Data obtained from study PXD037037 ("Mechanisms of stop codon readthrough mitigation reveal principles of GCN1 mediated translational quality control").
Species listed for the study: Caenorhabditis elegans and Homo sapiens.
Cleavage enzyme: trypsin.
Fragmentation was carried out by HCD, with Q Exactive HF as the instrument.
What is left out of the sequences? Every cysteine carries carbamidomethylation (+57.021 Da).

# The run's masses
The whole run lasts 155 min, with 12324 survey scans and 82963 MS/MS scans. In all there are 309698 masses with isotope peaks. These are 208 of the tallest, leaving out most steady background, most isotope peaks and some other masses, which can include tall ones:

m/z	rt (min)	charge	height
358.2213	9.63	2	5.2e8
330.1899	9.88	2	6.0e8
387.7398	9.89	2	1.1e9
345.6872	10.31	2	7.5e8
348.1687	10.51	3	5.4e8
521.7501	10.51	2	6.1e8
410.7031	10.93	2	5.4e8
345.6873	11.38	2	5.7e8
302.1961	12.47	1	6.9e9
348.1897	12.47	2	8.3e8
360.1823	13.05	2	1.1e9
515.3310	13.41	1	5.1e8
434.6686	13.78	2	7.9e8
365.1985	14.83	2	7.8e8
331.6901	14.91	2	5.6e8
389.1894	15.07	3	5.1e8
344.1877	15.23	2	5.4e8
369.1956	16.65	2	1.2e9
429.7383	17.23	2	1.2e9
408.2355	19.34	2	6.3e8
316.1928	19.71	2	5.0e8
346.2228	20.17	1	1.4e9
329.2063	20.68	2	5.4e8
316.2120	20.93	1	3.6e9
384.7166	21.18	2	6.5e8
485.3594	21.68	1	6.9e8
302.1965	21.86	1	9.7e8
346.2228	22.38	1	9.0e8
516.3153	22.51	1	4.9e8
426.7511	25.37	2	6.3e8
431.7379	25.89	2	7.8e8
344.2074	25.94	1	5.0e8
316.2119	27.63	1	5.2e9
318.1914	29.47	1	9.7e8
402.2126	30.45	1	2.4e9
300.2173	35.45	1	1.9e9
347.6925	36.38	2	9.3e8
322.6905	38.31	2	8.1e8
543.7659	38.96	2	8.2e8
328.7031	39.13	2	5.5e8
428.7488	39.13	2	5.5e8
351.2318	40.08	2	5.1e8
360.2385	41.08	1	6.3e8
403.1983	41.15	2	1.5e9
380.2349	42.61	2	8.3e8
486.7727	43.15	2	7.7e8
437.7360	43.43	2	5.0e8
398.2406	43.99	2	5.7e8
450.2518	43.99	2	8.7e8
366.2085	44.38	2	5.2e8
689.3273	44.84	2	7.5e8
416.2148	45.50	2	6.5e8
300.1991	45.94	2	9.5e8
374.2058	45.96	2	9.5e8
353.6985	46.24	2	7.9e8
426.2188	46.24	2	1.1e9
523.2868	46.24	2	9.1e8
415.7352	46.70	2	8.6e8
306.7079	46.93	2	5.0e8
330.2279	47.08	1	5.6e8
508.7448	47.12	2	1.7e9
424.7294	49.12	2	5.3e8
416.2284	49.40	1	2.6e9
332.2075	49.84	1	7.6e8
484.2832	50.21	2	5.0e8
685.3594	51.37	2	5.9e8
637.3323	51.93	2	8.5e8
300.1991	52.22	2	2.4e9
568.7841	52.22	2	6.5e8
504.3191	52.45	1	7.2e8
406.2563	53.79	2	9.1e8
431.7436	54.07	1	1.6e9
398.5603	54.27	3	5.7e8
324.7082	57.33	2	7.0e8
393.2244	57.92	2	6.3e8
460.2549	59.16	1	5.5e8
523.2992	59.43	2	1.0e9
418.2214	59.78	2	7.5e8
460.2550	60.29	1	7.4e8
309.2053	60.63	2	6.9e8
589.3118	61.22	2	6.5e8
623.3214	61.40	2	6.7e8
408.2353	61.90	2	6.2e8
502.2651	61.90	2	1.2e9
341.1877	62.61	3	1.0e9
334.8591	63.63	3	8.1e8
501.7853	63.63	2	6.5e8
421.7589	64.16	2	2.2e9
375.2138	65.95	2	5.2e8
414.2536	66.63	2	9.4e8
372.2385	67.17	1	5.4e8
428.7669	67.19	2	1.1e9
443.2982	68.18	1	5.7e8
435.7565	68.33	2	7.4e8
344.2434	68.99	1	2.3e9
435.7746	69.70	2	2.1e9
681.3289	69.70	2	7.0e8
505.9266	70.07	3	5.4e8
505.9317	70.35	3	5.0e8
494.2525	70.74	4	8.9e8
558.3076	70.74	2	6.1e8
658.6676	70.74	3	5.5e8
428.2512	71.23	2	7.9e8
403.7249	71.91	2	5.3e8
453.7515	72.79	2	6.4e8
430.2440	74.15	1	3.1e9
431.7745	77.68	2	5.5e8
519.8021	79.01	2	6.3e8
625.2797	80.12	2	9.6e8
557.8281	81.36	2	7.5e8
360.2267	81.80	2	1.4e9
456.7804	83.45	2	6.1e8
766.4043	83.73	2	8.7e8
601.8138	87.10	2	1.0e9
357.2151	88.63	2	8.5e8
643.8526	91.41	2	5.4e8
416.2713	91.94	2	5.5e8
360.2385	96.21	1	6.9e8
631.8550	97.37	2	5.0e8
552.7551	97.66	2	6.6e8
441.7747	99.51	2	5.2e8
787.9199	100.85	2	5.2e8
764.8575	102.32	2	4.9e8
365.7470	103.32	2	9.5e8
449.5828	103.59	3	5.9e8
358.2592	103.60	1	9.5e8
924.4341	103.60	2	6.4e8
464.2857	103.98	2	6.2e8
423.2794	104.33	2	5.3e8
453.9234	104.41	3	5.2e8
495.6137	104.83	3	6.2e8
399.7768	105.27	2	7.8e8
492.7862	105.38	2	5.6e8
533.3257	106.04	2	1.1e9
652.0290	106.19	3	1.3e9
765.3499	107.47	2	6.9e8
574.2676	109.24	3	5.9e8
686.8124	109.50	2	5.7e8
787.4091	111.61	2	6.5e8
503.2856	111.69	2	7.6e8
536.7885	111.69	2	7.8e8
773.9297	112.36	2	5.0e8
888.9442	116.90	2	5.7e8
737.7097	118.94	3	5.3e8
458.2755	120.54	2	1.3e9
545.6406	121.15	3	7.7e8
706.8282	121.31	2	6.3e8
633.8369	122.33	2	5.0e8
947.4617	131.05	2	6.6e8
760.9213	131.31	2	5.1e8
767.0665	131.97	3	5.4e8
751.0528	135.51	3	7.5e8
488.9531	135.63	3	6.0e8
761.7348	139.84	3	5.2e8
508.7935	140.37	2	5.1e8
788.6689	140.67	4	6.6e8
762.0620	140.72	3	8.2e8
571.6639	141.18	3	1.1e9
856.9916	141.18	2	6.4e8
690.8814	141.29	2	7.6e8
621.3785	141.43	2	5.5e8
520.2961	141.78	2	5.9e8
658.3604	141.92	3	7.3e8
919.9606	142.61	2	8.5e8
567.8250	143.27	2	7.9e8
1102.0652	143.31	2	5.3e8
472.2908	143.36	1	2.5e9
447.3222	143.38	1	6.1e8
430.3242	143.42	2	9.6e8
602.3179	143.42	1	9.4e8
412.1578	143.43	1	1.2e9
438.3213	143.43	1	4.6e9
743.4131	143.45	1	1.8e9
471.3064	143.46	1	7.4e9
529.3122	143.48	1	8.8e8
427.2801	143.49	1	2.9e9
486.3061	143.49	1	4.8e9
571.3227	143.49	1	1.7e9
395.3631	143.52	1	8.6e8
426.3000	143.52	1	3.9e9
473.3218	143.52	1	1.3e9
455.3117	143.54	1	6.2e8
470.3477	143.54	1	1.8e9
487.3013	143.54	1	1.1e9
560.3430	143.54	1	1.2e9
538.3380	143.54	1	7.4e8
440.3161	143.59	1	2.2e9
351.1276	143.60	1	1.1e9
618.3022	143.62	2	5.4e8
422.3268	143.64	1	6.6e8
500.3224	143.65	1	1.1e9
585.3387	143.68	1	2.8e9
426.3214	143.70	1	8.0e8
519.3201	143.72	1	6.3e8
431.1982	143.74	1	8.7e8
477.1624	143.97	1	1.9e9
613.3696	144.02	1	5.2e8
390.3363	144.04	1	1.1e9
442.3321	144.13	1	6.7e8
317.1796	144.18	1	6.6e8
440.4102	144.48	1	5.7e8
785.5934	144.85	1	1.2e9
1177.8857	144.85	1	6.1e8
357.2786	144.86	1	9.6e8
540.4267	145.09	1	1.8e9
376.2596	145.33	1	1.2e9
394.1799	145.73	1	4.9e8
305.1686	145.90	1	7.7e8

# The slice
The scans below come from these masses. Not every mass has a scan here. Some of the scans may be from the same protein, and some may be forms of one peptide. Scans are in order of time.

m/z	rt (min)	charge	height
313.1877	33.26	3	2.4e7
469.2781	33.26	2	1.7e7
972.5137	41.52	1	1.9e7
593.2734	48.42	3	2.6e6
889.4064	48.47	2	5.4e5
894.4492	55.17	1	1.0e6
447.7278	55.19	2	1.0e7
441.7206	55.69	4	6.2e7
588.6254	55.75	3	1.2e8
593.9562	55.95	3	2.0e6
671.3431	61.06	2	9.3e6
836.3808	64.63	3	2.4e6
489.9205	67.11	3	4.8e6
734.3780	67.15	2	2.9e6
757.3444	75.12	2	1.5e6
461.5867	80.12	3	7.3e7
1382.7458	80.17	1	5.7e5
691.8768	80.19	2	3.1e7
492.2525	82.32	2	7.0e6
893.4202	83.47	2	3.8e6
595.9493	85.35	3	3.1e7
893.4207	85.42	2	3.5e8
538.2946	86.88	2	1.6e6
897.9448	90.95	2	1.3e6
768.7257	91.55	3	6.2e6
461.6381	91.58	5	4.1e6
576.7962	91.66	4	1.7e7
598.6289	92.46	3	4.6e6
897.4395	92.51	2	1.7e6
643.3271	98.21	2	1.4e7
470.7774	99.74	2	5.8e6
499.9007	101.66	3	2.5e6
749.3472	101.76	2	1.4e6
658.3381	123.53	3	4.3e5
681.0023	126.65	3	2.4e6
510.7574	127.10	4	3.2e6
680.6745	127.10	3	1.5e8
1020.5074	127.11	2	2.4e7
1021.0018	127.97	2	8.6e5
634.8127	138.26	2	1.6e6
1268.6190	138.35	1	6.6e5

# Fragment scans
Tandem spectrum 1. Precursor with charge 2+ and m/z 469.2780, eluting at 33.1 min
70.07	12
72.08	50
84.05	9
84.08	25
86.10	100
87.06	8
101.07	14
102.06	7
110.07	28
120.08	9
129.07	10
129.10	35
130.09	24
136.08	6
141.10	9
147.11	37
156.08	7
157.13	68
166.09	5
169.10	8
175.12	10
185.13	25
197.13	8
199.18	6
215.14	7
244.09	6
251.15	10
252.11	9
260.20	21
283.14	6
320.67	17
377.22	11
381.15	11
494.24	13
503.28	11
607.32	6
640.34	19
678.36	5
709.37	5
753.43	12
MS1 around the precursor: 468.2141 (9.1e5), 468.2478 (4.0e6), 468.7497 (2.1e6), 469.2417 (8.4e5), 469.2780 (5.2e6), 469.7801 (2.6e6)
Best match: AIIHNELK 0.99
From: Serine protease K12H4.7 (C26B9.5, Q18198)
Peak annotations:
mz,ion
147.11,y1
260.20,y2
503.28,y4
640.34,y5
320.67,y5++
753.43,y6
377.22,y6++
185.13,b2
678.36,b6
129.10,y1-H2O
130.09,y1-NH3
157.13,a2
244.09,int NE
251.15,int IH
252.11,int HN
381.15,int HNE
494.24,int IHNE
84.05,imm E-H2O
84.08,imm K-NH3
86.10,imm L/I
87.06,imm N
102.06,imm E
110.07,imm H

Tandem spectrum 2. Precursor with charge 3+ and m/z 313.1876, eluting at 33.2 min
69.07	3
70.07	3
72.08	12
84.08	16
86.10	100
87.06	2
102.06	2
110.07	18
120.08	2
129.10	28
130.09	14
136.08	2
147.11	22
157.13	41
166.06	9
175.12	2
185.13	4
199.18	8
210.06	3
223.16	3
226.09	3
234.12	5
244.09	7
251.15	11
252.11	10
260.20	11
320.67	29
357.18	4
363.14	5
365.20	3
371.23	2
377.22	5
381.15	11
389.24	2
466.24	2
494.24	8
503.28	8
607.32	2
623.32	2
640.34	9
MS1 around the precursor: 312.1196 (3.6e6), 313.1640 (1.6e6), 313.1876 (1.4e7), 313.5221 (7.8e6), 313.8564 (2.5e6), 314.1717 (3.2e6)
The same neutral mass as scan 1, in a different charge state and at about the same time. The peaks in common include scan 1's b2, y1, y2, y4, y5, y5++ and y6++.
Best match: AIIHNELK 0.99
From: Serine protease K12H4.7 (C26B9.5, Q18198)
Peak annotations:
mz,ion
147.11,y1
260.20,y2
389.24,y3
503.28,y4
640.34,y5
320.67,y5++
377.22,y6++
185.13,b2
129.10,y1-H2O
130.09,y1-NH3
371.23,y3-H2O
157.13,a2
223.16,int IH-CO
244.09,int NE
251.15,int IH
252.11,int HN
357.18,int NEL
363.14,int HNE-H2O
365.20,int IHN
381.15,int HNE
494.24,int IHNE
84.08,imm K-NH3
86.10,imm L/I
87.06,imm N
102.06,imm E
110.07,imm H

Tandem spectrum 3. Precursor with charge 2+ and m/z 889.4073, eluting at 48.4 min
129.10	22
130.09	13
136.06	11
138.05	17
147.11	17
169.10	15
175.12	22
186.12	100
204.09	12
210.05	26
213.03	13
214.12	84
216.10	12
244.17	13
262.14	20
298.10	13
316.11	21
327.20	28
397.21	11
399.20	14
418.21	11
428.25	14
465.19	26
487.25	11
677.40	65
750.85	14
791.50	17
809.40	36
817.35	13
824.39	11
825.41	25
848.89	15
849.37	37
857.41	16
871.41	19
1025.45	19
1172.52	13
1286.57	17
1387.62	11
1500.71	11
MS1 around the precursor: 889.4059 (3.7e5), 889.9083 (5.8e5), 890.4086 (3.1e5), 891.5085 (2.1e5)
Best match: NVLTNFHAM[Oxidation]SM[Oxidation]THDK 0.90
From: Small ribosomal subunit protein eS1 (rps-3A, P48154)
Peak annotations:
mz,ion
147.11,y1
262.14,y2
399.20,y3
214.12,b2
327.20,b3
428.25,b4
129.10,y1-H2O
130.09,y1-NH3
817.35,y7-CH4SO
1025.45,y9-CH4SO
1172.52,y10-CH4SO
1286.57,y11-CH4SO
809.40,b7-NH3
186.12,a2
857.41,p-CH4SO++

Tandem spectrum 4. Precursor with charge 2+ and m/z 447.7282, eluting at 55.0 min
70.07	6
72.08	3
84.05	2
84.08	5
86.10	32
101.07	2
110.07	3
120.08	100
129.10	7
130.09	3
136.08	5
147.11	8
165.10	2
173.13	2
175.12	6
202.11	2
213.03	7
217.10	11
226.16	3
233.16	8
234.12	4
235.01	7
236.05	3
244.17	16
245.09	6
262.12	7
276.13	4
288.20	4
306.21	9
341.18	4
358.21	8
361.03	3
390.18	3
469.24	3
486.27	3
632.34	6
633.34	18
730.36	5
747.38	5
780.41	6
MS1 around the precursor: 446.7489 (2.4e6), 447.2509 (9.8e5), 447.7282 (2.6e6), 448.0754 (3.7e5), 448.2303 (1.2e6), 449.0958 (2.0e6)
Best match: FNFQNPK 0.99
From: Serine protease K12H4.7 (C26B9.5, Q18198)
Peak annotations:
mz,ion
147.11,y1
244.17,y2
358.21,y3
486.27,y4
633.34,y5
747.38,y6
262.12,b2
129.10,y1-H2O
130.09,y1-NH3
226.16,y2-H2O
341.18,y3-NH3
469.24,y4-NH3
730.36,y6-NH3
245.09,b2-NH3
234.12,a2
276.13,int FQ
390.18,int NFQ
70.07,imm P
84.05,imm Q-NH3
84.08,imm K-NH3
101.07,imm Q
120.08,imm F

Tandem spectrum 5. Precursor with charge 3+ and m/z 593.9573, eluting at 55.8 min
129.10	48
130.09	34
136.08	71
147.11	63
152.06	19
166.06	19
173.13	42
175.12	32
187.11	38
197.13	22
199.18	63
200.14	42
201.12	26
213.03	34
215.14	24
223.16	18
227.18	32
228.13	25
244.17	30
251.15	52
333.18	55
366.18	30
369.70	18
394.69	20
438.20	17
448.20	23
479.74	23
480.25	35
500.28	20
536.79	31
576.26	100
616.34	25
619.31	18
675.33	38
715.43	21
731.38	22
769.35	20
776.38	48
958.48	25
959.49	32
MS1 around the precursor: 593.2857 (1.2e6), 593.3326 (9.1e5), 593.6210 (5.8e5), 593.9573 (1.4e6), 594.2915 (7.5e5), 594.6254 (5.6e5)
Best match: no peptide assigned

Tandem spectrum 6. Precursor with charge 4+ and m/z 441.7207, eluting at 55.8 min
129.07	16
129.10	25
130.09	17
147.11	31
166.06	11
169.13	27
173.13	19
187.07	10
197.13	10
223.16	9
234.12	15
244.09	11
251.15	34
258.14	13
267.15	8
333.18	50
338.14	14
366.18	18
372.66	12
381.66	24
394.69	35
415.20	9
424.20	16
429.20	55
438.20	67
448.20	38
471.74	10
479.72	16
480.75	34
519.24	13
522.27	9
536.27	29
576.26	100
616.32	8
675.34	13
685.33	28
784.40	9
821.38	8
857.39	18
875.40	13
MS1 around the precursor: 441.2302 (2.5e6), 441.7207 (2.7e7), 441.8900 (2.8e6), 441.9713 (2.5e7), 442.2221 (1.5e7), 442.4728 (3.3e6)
Best match: LHDLHGDSITVGADGEK 0.99
From: Small ribosomal subunit protein eS1 (rps-3A, P48154)
Peak annotations:
mz,ion
147.11,y1
333.18,y3
448.20,y4
519.24,y5
576.26,y6
675.34,y7
251.15,b2
366.18,b3
616.32,b5
394.69,b7++
875.40,b8
438.20,b8++
129.10,y1-H2O
130.09,y1-NH3
258.14,y2-H2O
857.39,b8-H2O
536.27,b10-H2O++
223.16,a2
129.07,int GA
187.07,int AD
244.09,int GAD

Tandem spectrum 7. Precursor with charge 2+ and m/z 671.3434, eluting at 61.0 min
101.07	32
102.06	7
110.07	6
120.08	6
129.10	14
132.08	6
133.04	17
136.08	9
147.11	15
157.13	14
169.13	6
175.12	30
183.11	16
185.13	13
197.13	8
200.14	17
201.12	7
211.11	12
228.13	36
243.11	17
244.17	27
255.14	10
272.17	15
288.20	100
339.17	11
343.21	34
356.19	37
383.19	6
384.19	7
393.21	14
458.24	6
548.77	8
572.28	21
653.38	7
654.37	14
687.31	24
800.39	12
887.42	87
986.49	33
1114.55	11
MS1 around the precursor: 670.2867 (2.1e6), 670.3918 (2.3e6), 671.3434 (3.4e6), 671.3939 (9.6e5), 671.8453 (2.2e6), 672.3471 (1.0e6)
Best match: LNQVSIDNDAPR 0.99
From: CUB_2 domain-containing protein (C18H7.11, Q4R118)
Peak annotations:
mz,ion
175.12,y1
272.17,y2
343.21,y3
572.28,y5
687.31,y6
800.39,y7
887.42,y8
986.49,y9
1114.55,y10
228.13,b2
356.19,b3
255.14,y2-NH3
548.77,y10-H2O++
211.11,b2-NH3
339.17,b3-NH3
200.14,a2
183.11,int SI-H2O
201.12,int SI
243.11,int NQ
101.07,imm Q

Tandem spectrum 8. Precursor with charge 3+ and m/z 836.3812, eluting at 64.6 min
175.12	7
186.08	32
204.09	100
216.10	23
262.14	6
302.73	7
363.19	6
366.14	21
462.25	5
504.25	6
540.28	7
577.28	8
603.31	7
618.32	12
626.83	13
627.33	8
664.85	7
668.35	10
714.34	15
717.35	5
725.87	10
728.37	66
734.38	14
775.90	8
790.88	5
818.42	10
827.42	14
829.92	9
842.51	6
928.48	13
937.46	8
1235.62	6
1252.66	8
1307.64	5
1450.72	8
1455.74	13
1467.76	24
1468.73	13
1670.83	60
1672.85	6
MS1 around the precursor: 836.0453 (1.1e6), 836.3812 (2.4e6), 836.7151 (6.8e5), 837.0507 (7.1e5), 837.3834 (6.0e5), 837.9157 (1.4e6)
Best match: TNPNLTLHDVTDK with an N-glycan of about 1038 Da, composition not settled, taking the precursor as the M+1 isotope peak 0.90
From: Steroidogenic acute regulatory-like protein 1 (strl-1, O17883)
Peak annotations:
mz,ion
262.14,y2
363.19,y3
462.25,y4
577.28,y5
714.34,y6
827.42,y7
928.48,y8
1252.66,y11
626.83,y11++
216.10,b2
540.28,b5
1235.62,y11-NH3
618.32,y11-NH3++
186.08,ox HexNAc-H2O
204.09,ox HexNAc
366.14,ox HexHexNAc
734.38,Y0++
937.46,Y2++
1467.76,Y0
1670.83,Y1

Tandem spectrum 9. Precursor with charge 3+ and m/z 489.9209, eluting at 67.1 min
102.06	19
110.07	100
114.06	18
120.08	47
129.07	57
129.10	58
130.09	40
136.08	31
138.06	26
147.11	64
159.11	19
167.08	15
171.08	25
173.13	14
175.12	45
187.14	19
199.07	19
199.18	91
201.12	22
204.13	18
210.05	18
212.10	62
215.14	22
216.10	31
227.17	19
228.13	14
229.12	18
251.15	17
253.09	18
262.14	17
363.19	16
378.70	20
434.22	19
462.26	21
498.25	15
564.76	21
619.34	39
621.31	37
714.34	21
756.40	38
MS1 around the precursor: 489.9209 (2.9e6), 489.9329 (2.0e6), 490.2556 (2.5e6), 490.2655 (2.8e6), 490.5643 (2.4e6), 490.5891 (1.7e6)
Best match: TNPNLTLHDVTDK 0.99
From: Steroidogenic acute regulatory-like protein 1 (strl-1, O17883)
Peak annotations:
mz,ion
147.11,y1
262.14,y2
363.19,y3
462.26,y4
714.34,y6
216.10,b2
129.10,y1-H2O
130.09,y1-NH3
199.07,b2-NH3
110.07,imm H

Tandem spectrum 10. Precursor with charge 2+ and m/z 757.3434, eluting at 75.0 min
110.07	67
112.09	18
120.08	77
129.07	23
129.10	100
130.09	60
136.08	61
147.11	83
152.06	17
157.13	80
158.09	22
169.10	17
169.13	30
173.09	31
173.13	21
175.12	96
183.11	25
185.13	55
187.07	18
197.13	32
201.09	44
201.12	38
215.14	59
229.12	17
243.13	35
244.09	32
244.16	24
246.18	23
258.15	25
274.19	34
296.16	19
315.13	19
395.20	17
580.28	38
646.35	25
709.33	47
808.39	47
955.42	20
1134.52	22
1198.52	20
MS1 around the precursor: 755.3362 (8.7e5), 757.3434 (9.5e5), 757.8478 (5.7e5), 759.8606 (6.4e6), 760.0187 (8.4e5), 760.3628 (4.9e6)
Best match: ALMDQM[Oxidation]VEANYGR 0.99
From: Major facilitator superfamily (MFS) profile domain-containing protein (CELE_T08B1.1, A0A0K3AVV4)
Peak annotations:
mz,ion
175.12,y1
395.20,y3
580.28,y5
709.33,y6
808.39,y7
955.42,y8
1198.52,y10
185.13,b2
158.09,y1-NH3
1134.52,y10-CH4SO
157.13,a2
315.13,int EAN
112.09,imm R-NH3
136.08,imm Y

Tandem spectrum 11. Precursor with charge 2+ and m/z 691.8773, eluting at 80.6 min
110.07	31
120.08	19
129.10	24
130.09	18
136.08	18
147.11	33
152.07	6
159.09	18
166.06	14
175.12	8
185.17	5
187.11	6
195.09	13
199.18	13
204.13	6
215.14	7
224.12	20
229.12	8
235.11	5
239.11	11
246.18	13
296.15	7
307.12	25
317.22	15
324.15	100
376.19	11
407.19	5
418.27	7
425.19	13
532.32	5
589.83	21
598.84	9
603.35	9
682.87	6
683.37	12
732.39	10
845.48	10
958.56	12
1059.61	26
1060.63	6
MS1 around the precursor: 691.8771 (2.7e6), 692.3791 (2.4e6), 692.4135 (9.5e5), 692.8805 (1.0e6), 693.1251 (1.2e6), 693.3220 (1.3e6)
Best match: WHTLIEANTAVK 0.99
From: Small ribosomal subunit protein eS1 (rps-3A, P48154)
Peak annotations:
mz,ion
147.11,y1
246.18,y2
317.22,y3
418.27,y4
603.35,y6
732.39,y7
845.48,y8
958.56,y9
1059.61,y10
598.84,y11++
324.15,b2
425.19,b3
129.10,y1-H2O
130.09,y1-NH3
589.83,y11-H2O++
407.19,b3-H2O
296.15,a2
682.87,p-H2O++
683.37,p-NH3++
215.14,int TL
239.11,int HT
110.07,imm H
159.09,imm W

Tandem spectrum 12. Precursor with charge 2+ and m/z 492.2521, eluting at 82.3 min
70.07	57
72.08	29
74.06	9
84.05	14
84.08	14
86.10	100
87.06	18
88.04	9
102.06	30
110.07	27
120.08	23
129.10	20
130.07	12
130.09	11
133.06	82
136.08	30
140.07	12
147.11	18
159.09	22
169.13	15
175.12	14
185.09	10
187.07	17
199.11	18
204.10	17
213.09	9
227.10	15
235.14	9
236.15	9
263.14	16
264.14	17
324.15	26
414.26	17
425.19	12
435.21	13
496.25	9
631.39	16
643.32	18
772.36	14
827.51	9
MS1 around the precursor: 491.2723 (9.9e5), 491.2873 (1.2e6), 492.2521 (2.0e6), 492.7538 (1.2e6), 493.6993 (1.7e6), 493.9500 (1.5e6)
Against scan 11, this peptide measures about 399.25 Da lighter. The peaks in common include scan 11's b2 and b3. Shifted by that mass: that scan's y6 to 204.10 (y2 here).
Best match: WHTLIEAN 0.90
From: Small ribosomal subunit protein eS1 (rps-3A, P48154)
Peak annotations:
mz,ion
133.06,y1
204.10,y2
324.15,b2
425.19,b3
187.07,y2-NH3
643.32,y6-NH3
74.06,imm T
84.05,imm E-H2O
86.10,imm L/I
87.06,imm N
102.06,imm E
110.07,imm H
159.09,imm W

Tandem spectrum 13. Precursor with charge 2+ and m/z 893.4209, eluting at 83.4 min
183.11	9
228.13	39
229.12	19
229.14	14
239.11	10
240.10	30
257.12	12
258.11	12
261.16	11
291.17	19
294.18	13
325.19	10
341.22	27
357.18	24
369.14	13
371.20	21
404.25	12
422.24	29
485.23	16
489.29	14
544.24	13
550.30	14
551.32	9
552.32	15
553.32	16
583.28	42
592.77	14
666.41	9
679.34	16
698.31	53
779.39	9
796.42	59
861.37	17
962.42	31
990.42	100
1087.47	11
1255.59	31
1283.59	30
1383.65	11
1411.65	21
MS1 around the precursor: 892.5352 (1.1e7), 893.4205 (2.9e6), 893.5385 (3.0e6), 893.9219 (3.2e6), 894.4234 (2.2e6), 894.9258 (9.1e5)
Best match: VDRPDDYEPPVQQEV 0.99
From: Small ribosomal subunit protein eS1 (rps-3A, P48154)
Peak annotations:
mz,ion
796.42,y7
371.20,b3
583.28,b5
698.31,b6
861.37,b7
990.42,b8
1087.47,b9
544.24,b9++
592.77,b10++
1283.59,b11
1411.65,b12
357.18,y3-H2O
485.23,y4-H2O
779.39,y7-NH3
962.42,a8
1255.59,a11
1383.65,a12
228.13,int VQ
240.10,int QE-H2O
257.12,int QQ
258.11,int QE
294.18,int PPV
325.19,int PVQ
422.24,int PPVQ
550.30,int PPVQQ
679.34,int PPVQQE

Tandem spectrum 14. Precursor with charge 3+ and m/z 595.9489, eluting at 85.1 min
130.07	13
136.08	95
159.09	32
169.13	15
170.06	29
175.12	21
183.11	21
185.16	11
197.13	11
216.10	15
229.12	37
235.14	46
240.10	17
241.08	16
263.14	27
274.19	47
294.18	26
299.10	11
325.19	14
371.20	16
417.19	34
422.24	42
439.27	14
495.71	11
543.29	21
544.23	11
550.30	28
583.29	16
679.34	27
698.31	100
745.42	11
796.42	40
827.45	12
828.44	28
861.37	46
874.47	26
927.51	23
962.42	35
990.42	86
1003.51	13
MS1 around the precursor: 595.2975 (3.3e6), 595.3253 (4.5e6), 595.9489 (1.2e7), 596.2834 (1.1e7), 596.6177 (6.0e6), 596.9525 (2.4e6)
Same neutral mass as scan 13, in a different charge state, but 2 min later. Shared peaks include scan 13's b3, b5, b6, b7, b8 and y7.
Best match: VDRPDDYEPPVQQEV 0.90
From: Small ribosomal subunit protein eS1 (rps-3A, P48154)
Peak annotations:
mz,ion
796.42,y7
371.20,b3
583.29,b5
698.31,b6
861.37,b7
990.42,b8
495.71,b8++
229.12,y2-H2O
962.42,a8
169.13,int PV-CO
197.13,int PV
294.18,int PPV
325.19,int PVQ
422.24,int PPVQ
550.30,int PPVQQ
679.34,int PPVQQE
136.08,imm Y

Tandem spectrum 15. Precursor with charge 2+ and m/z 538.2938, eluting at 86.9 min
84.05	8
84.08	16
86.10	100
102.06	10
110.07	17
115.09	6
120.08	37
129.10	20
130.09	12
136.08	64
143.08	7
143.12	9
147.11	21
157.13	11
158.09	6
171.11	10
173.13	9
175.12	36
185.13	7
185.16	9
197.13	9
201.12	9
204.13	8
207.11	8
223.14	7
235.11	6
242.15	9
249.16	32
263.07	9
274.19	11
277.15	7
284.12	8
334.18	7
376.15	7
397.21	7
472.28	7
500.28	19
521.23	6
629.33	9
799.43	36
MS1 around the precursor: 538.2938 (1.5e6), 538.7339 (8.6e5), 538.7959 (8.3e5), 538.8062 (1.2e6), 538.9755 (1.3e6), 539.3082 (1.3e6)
Best match: LYGIEPEVR 0.99
From: Galactokinase (tag-96, O01969)
Peak annotations:
mz,ion
175.12,y1
274.19,y2
500.28,y4
629.33,y5
799.43,y7
277.15,b2
334.18,b3
158.09,y1-NH3
249.16,a2
143.12,int GI-CO
171.11,int GI
397.21,int GIEP
84.05,imm E-H2O
86.10,imm L/I
102.06,imm E
136.08,imm Y

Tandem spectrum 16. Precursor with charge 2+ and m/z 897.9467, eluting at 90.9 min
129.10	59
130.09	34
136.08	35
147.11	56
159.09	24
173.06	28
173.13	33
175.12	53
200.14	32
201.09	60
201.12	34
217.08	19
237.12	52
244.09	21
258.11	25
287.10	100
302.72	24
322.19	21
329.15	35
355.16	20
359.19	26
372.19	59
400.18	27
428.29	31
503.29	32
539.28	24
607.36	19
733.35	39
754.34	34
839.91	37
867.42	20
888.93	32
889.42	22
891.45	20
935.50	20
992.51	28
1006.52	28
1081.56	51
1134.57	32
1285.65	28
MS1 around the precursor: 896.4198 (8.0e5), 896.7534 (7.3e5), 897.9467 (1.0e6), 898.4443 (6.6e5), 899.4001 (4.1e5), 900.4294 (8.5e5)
Best match: unknown

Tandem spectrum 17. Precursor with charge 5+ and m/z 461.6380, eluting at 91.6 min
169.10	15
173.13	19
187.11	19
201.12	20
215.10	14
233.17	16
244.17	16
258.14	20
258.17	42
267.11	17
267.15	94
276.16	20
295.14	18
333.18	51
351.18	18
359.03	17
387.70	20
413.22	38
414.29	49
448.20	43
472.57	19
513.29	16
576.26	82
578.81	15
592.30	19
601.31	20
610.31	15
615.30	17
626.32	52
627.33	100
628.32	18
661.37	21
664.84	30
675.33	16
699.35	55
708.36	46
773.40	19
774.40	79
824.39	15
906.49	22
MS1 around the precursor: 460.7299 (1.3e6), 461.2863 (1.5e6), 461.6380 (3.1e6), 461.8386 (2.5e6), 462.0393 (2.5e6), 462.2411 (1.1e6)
Compared with scan 6, the neutral mass is about 540.30 Da heavier. Shared peaks include that scan's y3, y4, y6 and y7. Moved by the same mass, divided by the ion's charge: scan 6's b3 to 906.49 (b8 here), b7++ to 664.84 (b12++ here), b8++ to 708.36 (b13++ here).
Best match: VDLGRLHDLHGDSITVGADGEK 0.90
From: Small ribosomal subunit protein eS1 (rps-3A, P48154)
Peak annotations:
mz,ion
276.16,y2
333.18,y3
448.20,y4
576.26,y6
675.33,y7
215.10,b2
906.49,b8
578.81,b10++
664.84,b12++
708.36,b13++
472.57,b13+++
258.14,y2-H2O
699.35,b13-H2O++
187.11,a2

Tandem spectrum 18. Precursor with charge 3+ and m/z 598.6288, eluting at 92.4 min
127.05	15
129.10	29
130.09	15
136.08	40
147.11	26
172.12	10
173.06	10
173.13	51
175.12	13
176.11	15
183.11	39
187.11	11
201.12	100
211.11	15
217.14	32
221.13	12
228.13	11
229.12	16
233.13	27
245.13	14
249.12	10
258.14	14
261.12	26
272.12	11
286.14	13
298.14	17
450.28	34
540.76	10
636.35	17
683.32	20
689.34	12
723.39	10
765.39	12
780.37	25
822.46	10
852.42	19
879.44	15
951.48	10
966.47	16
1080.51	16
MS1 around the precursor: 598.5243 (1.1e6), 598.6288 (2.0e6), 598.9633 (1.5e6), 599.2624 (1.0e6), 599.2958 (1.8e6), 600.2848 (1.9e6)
Best match: EVSLGDLNNSEADFRK 0.99
From: Small ribosomal subunit protein eS1 (rps-3A, P48154)
Peak annotations:
mz,ion
147.11,y1
450.28,y3
636.35,y5
765.39,y6
852.42,y7
966.47,y8
1080.51,y9
540.76,y9++
683.32,y12++
229.12,b2
129.10,y1-H2O
130.09,y1-NH3
211.11,b2-H2O
298.14,b3-H2O
201.12,a2
173.06,int GD
187.11,int VS
228.13,int LN
258.14,int SLG
286.14,int LGD

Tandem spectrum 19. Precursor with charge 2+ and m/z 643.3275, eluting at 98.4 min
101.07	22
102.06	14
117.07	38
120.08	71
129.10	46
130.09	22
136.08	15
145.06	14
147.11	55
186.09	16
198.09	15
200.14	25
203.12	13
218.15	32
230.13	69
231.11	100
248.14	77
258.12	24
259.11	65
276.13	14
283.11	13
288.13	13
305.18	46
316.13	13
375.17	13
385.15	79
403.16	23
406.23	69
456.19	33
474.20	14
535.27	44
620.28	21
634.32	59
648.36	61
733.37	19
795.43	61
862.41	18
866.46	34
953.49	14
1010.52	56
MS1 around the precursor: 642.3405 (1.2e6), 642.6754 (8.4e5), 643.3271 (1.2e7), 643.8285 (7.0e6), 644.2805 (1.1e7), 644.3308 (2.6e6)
Best match: QFGSAFLETSAK 0.99
From: Ras-related protein Rap-1 (rap-1, Q18246)
Peak annotations:
mz,ion
147.11,y1
218.15,y2
305.18,y3
406.23,y4
535.27,y5
648.36,y6
795.43,y7
866.46,y8
953.49,y9
1010.52,y10
276.13,b2
129.10,y1-H2O
130.09,y1-NH3
200.14,y2-H2O
258.12,b2-H2O
259.11,b2-NH3
316.13,b3-NH3
403.16,b4-NH3
474.20,b5-NH3
620.28,b6-H2O
733.37,b7-H2O
862.41,b8-H2O
101.07,a1
248.14,a2
634.32,p-H2O++
117.07,int GS-CO
145.06,int GS
102.06,imm E
120.08,imm F

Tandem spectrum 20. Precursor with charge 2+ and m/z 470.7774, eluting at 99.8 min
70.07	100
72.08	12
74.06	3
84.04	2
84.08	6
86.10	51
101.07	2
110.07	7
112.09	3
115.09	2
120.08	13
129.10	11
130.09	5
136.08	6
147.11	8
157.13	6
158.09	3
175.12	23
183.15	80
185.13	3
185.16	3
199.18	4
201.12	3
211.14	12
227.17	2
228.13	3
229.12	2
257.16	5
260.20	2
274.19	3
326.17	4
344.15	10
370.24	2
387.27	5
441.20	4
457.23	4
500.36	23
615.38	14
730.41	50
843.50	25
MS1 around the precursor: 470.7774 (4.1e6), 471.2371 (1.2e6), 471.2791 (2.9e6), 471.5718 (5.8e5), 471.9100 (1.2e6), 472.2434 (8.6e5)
Best match: LPDGIGQLK 0.45; or something unlisted 0.55
From: Protein scribble homolog (SCRIB, Q14160, Homo sapiens), if the peptide is right
Peak annotations:
mz,ion
147.11,y1
260.20,y2
615.38,y6
730.41,y7
211.14,b2
326.17,b3
129.10,y1-H2O
130.09,y1-NH3
370.24,y3-H2O
183.15,a2
228.13,int GIG
70.07,imm P
84.04,imm Q-NH3
84.08,imm K-NH3
86.10,imm L/I
101.07,imm Q

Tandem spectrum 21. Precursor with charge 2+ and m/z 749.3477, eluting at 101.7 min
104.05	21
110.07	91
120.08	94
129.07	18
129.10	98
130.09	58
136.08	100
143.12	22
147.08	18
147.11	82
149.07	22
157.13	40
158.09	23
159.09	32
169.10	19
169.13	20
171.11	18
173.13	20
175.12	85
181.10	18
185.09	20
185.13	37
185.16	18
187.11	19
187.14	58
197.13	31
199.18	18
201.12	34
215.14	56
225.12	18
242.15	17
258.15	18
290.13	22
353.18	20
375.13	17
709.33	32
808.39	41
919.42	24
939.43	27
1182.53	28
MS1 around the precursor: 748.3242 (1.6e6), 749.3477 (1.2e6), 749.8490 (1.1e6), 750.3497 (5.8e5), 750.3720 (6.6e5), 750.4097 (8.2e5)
Relative to scan 10, this peptide measures about 15.99 Da lighter. Shared peaks include scan 10's b2, y1, y6 and y7. Moved by the same mass: scan 10's y8 to 939.43, y10 to 1182.53.
Best match: ALMDQMVEANYGR 0.99
From: Major facilitator superfamily (MFS) profile domain-containing protein (CELE_T08B1.1, A0A0K3AVV4)
Peak annotations:
mz,ion
175.12,y1
709.33,y6
808.39,y7
939.43,y8
1182.53,y10
185.13,b2
158.09,y1-NH3
157.13,a2
375.13,int MDQ
104.05,imm M
136.08,imm Y

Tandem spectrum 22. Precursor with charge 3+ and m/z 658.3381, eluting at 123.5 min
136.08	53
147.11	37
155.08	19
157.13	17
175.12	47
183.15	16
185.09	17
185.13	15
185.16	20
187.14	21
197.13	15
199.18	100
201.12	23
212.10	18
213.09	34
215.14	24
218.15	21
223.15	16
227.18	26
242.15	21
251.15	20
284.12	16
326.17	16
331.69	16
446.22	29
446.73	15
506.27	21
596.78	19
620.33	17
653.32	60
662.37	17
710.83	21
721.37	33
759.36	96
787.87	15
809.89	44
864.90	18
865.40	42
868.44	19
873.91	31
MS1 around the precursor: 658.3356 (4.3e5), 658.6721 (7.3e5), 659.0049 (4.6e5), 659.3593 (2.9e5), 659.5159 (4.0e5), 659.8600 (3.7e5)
Best match: IIQTPDLWDNDRPSFR 0.99
From: Ras-related protein Rab-18 (rab-18, Q8MXS1)
Peak annotations:
mz,ion
175.12,y1
506.27,y4
662.37,y5
331.69,y5++
446.22,y7++
596.78,y9++
653.32,y10++
710.83,y11++
759.36,y12++
809.89,y13++
873.91,y14++
227.18,b2
864.90,y14-H2O++
865.40,y14-NH3++
199.18,a2
185.09,int PS
213.09,int PD
242.15,int IQ
326.17,int PDL

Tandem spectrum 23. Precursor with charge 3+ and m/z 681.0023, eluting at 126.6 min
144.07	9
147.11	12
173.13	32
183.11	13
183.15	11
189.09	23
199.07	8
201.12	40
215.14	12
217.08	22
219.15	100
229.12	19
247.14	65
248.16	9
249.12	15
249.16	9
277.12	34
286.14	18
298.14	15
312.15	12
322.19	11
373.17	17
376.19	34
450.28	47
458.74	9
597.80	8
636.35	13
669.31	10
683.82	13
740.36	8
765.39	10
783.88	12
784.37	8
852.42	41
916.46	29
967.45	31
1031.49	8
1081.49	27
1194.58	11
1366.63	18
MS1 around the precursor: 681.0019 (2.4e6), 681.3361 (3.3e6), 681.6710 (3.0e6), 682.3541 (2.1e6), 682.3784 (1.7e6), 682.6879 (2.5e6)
Compared with scan 18, the neutral mass is about 247.12 Da heavier. Shared peaks include that scan's y1, y3, y5, y6 and y7.
Best match: VFEVSLGDLNN[Deamidated]SEADFRK 0.98
From: Small ribosomal subunit protein eS1 (rps-3A, P48154)
Peak annotations:
mz,ion
147.11,y1
450.28,y3
636.35,y5
765.39,y6
852.42,y7
967.45,y8
1081.49,y9
1194.58,y10
597.80,y10++
1366.63,y12
683.82,y12++
740.36,y13++
783.88,y14++
247.14,b2
376.19,b3
219.15,a2
173.13,int SL-CO
183.11,int SL-H2O
189.09,int SE-CO
199.07,int SE-H2O
201.12,int SL
217.08,int SE
229.12,int EV
249.12,int FE-CO
277.12,int FE
286.14,int LGD
373.17,int SLGD

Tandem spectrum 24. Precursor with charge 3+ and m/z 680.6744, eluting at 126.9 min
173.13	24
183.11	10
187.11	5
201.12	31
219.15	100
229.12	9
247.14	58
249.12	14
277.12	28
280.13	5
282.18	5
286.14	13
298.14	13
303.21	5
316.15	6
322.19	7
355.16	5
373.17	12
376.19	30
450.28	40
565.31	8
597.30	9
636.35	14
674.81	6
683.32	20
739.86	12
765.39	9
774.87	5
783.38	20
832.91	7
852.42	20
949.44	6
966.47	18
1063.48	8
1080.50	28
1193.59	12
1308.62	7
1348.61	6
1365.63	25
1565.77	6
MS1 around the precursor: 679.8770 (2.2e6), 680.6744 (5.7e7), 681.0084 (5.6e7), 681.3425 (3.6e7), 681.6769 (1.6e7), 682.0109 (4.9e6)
Relative to scan 23, this peptide measures about 0.98 Da lighter. The peaks in common include scan 23's b2, b3, y3, y5, y6 and y7. Shifted by that mass, divided by the ion's charge: scan 23's y8 to 966.47, y9 to 1080.50, y10 to 1193.59, y10++ to 597.30, y12 to 1365.63.
Best match: VFEVSLGDLNNSEADFRK 0.99
From: Small ribosomal subunit protein eS1 (rps-3A, P48154)
Peak annotations:
mz,ion
303.21,y2
450.28,y3
565.31,y4
636.35,y5
765.39,y6
852.42,y7
966.47,y8
1080.50,y9
1193.59,y10
597.30,y10++
1308.62,y11
1365.63,y12
683.32,y12++
739.86,y13++
1565.77,y14
783.38,y14++
832.91,y15++
247.14,b2
376.19,b3
949.44,y8-NH3
1063.48,y9-NH3
1348.61,y12-NH3
674.81,y12-NH3++
774.87,y14-NH3++
219.15,a2
173.13,int SL-CO
183.11,int SL-H2O
187.11,int VS
201.12,int SL
229.12,int EV
249.12,int FE-CO
277.12,int FE
286.14,int LGD
298.14,int EVS-H2O
316.15,int EVS
373.17,int SLGD

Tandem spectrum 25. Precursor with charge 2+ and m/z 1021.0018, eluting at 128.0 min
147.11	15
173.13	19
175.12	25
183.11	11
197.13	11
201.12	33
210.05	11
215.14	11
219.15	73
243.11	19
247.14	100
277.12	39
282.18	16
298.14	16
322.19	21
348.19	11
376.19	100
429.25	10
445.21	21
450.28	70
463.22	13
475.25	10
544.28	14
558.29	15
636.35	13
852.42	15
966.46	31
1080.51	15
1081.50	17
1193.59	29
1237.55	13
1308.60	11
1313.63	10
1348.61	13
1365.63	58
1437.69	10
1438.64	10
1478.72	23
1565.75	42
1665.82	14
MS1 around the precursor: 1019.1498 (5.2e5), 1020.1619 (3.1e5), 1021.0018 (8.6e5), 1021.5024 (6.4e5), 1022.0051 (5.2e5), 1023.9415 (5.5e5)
Best match: VFEVSLGDLNNSEADFRK via the M+1 peak 0.90
From: Small ribosomal subunit protein eS1 (rps-3A, P48154)
Peak annotations:
mz,ion
147.11,y1
450.28,y3
636.35,y5
852.42,y7
966.46,y8
1080.51,y9
1193.59,y10
1308.60,y11
1365.63,y12
1478.72,y13
1565.75,y14
247.14,b2
376.19,b3
475.25,b4
1348.61,y12-NH3
544.28,b5-H2O
219.15,a2
348.19,a3
173.13,int SL-CO
183.11,int SL-H2O
201.12,int SL
277.12,int FE
463.22,int FEVS

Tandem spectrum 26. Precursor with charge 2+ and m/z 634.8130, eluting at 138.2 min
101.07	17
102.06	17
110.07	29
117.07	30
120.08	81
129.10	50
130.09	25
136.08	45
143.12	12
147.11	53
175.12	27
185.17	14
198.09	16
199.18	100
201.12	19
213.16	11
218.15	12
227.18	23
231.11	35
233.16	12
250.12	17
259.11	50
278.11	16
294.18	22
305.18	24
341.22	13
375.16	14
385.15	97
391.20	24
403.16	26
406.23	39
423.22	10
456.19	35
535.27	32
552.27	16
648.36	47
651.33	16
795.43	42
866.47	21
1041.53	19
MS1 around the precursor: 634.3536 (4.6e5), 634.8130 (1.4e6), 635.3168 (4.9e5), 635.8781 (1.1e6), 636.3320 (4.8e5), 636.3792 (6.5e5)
Relative to scan 19, this peptide measures about 17.03 Da lighter. The peaks in common include scan 19's y1, y2, y3, y4, y5, y6, y7 and y8. Moved by the same mass: that scan's b2 to 259.11.
Best match: [Gln->pyro-Glu]-QFGSAFLETSAK 0.99
From: Ras-related protein Rap-1 (rap-1, Q18246)
Peak annotations:
mz,ion
147.11,y1
218.15,y2
305.18,y3
406.23,y4
535.27,y5
648.36,y6
795.43,y7
866.47,y8
259.11,b2
403.16,b4
129.10,y1-H2O
130.09,y1-NH3
201.12,y2-NH3
385.15,b4-H2O
456.19,b5-H2O
231.11,a2
375.16,a4
101.07,imm Q
102.06,imm E
120.08,imm F

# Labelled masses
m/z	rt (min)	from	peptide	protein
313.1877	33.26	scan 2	AIIHNELK	C26B9.5
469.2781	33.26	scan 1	AIIHNELK	C26B9.5
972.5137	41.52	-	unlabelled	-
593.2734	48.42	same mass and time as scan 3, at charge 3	NVLTNFHAM[Oxidation]SM[Oxidation]THDK	rps-3A
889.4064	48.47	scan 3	NVLTNFHAM[Oxidation]SM[Oxidation]THDK	rps-3A
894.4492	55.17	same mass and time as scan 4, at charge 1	FNFQNPK	C26B9.5
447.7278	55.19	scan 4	FNFQNPK	C26B9.5
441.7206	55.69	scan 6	LHDLHGDSITVGADGEK	rps-3A
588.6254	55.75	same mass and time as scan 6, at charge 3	LHDLHGDSITVGADGEK	rps-3A
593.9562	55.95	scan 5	unlabelled	-
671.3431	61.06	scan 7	LNQVSIDNDAPR	C18H7.11
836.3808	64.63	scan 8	TNPNLTLHDVTDK, glycosylated (about 1038 Da of glycan, composition uncertain), taking the precursor as the M+1 isotope peak	strl-1
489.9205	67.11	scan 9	TNPNLTLHDVTDK	strl-1
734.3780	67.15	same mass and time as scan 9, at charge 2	TNPNLTLHDVTDK	strl-1
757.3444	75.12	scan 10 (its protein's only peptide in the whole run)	ALMDQM[Oxidation]VEANYGR	Major facilitator superfamily (MFS) profile domain-containing protein (A0A0K3AVV4) (rests on one peptide)
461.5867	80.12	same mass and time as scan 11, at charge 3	WHTLIEANTAVK	rps-3A
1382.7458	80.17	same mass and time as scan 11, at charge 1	WHTLIEANTAVK	rps-3A
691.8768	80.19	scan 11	WHTLIEANTAVK	rps-3A
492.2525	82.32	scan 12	WHTLIEAN	rps-3A
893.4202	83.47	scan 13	VDRPDDYEPPVQQEV	rps-3A
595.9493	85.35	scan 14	VDRPDDYEPPVQQEV	rps-3A
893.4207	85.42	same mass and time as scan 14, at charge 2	VDRPDDYEPPVQQEV	rps-3A
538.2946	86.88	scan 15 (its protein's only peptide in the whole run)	LYGIEPEVR	tag-96 (rests on one peptide)
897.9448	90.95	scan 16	unlabelled	-
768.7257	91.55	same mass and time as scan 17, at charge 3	VDLGRLHDLHGDSITVGADGEK	rps-3A
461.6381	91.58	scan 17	VDLGRLHDLHGDSITVGADGEK	rps-3A
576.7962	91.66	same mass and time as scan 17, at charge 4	VDLGRLHDLHGDSITVGADGEK	rps-3A
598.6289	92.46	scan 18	EVSLGDLNNSEADFRK	rps-3A
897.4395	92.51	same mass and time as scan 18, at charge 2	EVSLGDLNNSEADFRK	rps-3A
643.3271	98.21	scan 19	QFGSAFLETSAK	rap-1
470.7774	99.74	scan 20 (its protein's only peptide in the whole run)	LPDGIGQLK (only a guess)	SCRIB, if the peptide is right (rests on one peptide)
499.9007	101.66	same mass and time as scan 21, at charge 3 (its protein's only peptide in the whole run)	ALMDQMVEANYGR	Major facilitator superfamily (MFS) profile domain-containing protein (A0A0K3AVV4) (rests on one peptide)
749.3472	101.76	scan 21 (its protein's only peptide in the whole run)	ALMDQMVEANYGR	Major facilitator superfamily (MFS) profile domain-containing protein (A0A0K3AVV4) (rests on one peptide)
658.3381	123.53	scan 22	IIQTPDLWDNDRPSFR	rab-18
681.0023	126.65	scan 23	VFEVSLGDLNN[Deamidated]SEADFRK	rps-3A
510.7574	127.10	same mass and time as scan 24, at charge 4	VFEVSLGDLNNSEADFRK	rps-3A
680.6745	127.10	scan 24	VFEVSLGDLNNSEADFRK	rps-3A
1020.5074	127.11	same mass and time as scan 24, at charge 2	VFEVSLGDLNNSEADFRK	rps-3A
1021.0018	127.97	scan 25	VFEVSLGDLNNSEADFRK via the M+1 peak	rps-3A
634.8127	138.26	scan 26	[Gln->pyro-Glu]-QFGSAFLETSAK	rap-1
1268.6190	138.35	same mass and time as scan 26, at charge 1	[Gln->pyro-Glu]-QFGSAFLETSAK	rap-1

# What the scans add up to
- Scans 1, 2 and 4: 2 peptides of Serine protease K12H4.7 (C26B9.5, Q18198). These scans cover residues 171-177 and 503-510 of its 516 residues.
- Scans 3, 6, 11, 12, 13, 14, 17, 18, 23, 24 and 25: 8 peptides of Small ribosomal subunit protein eS1 (rps-3A, P48154). These scans cover residues 64-81, 93-107, 115-126 and 221-257 of its 257 residues.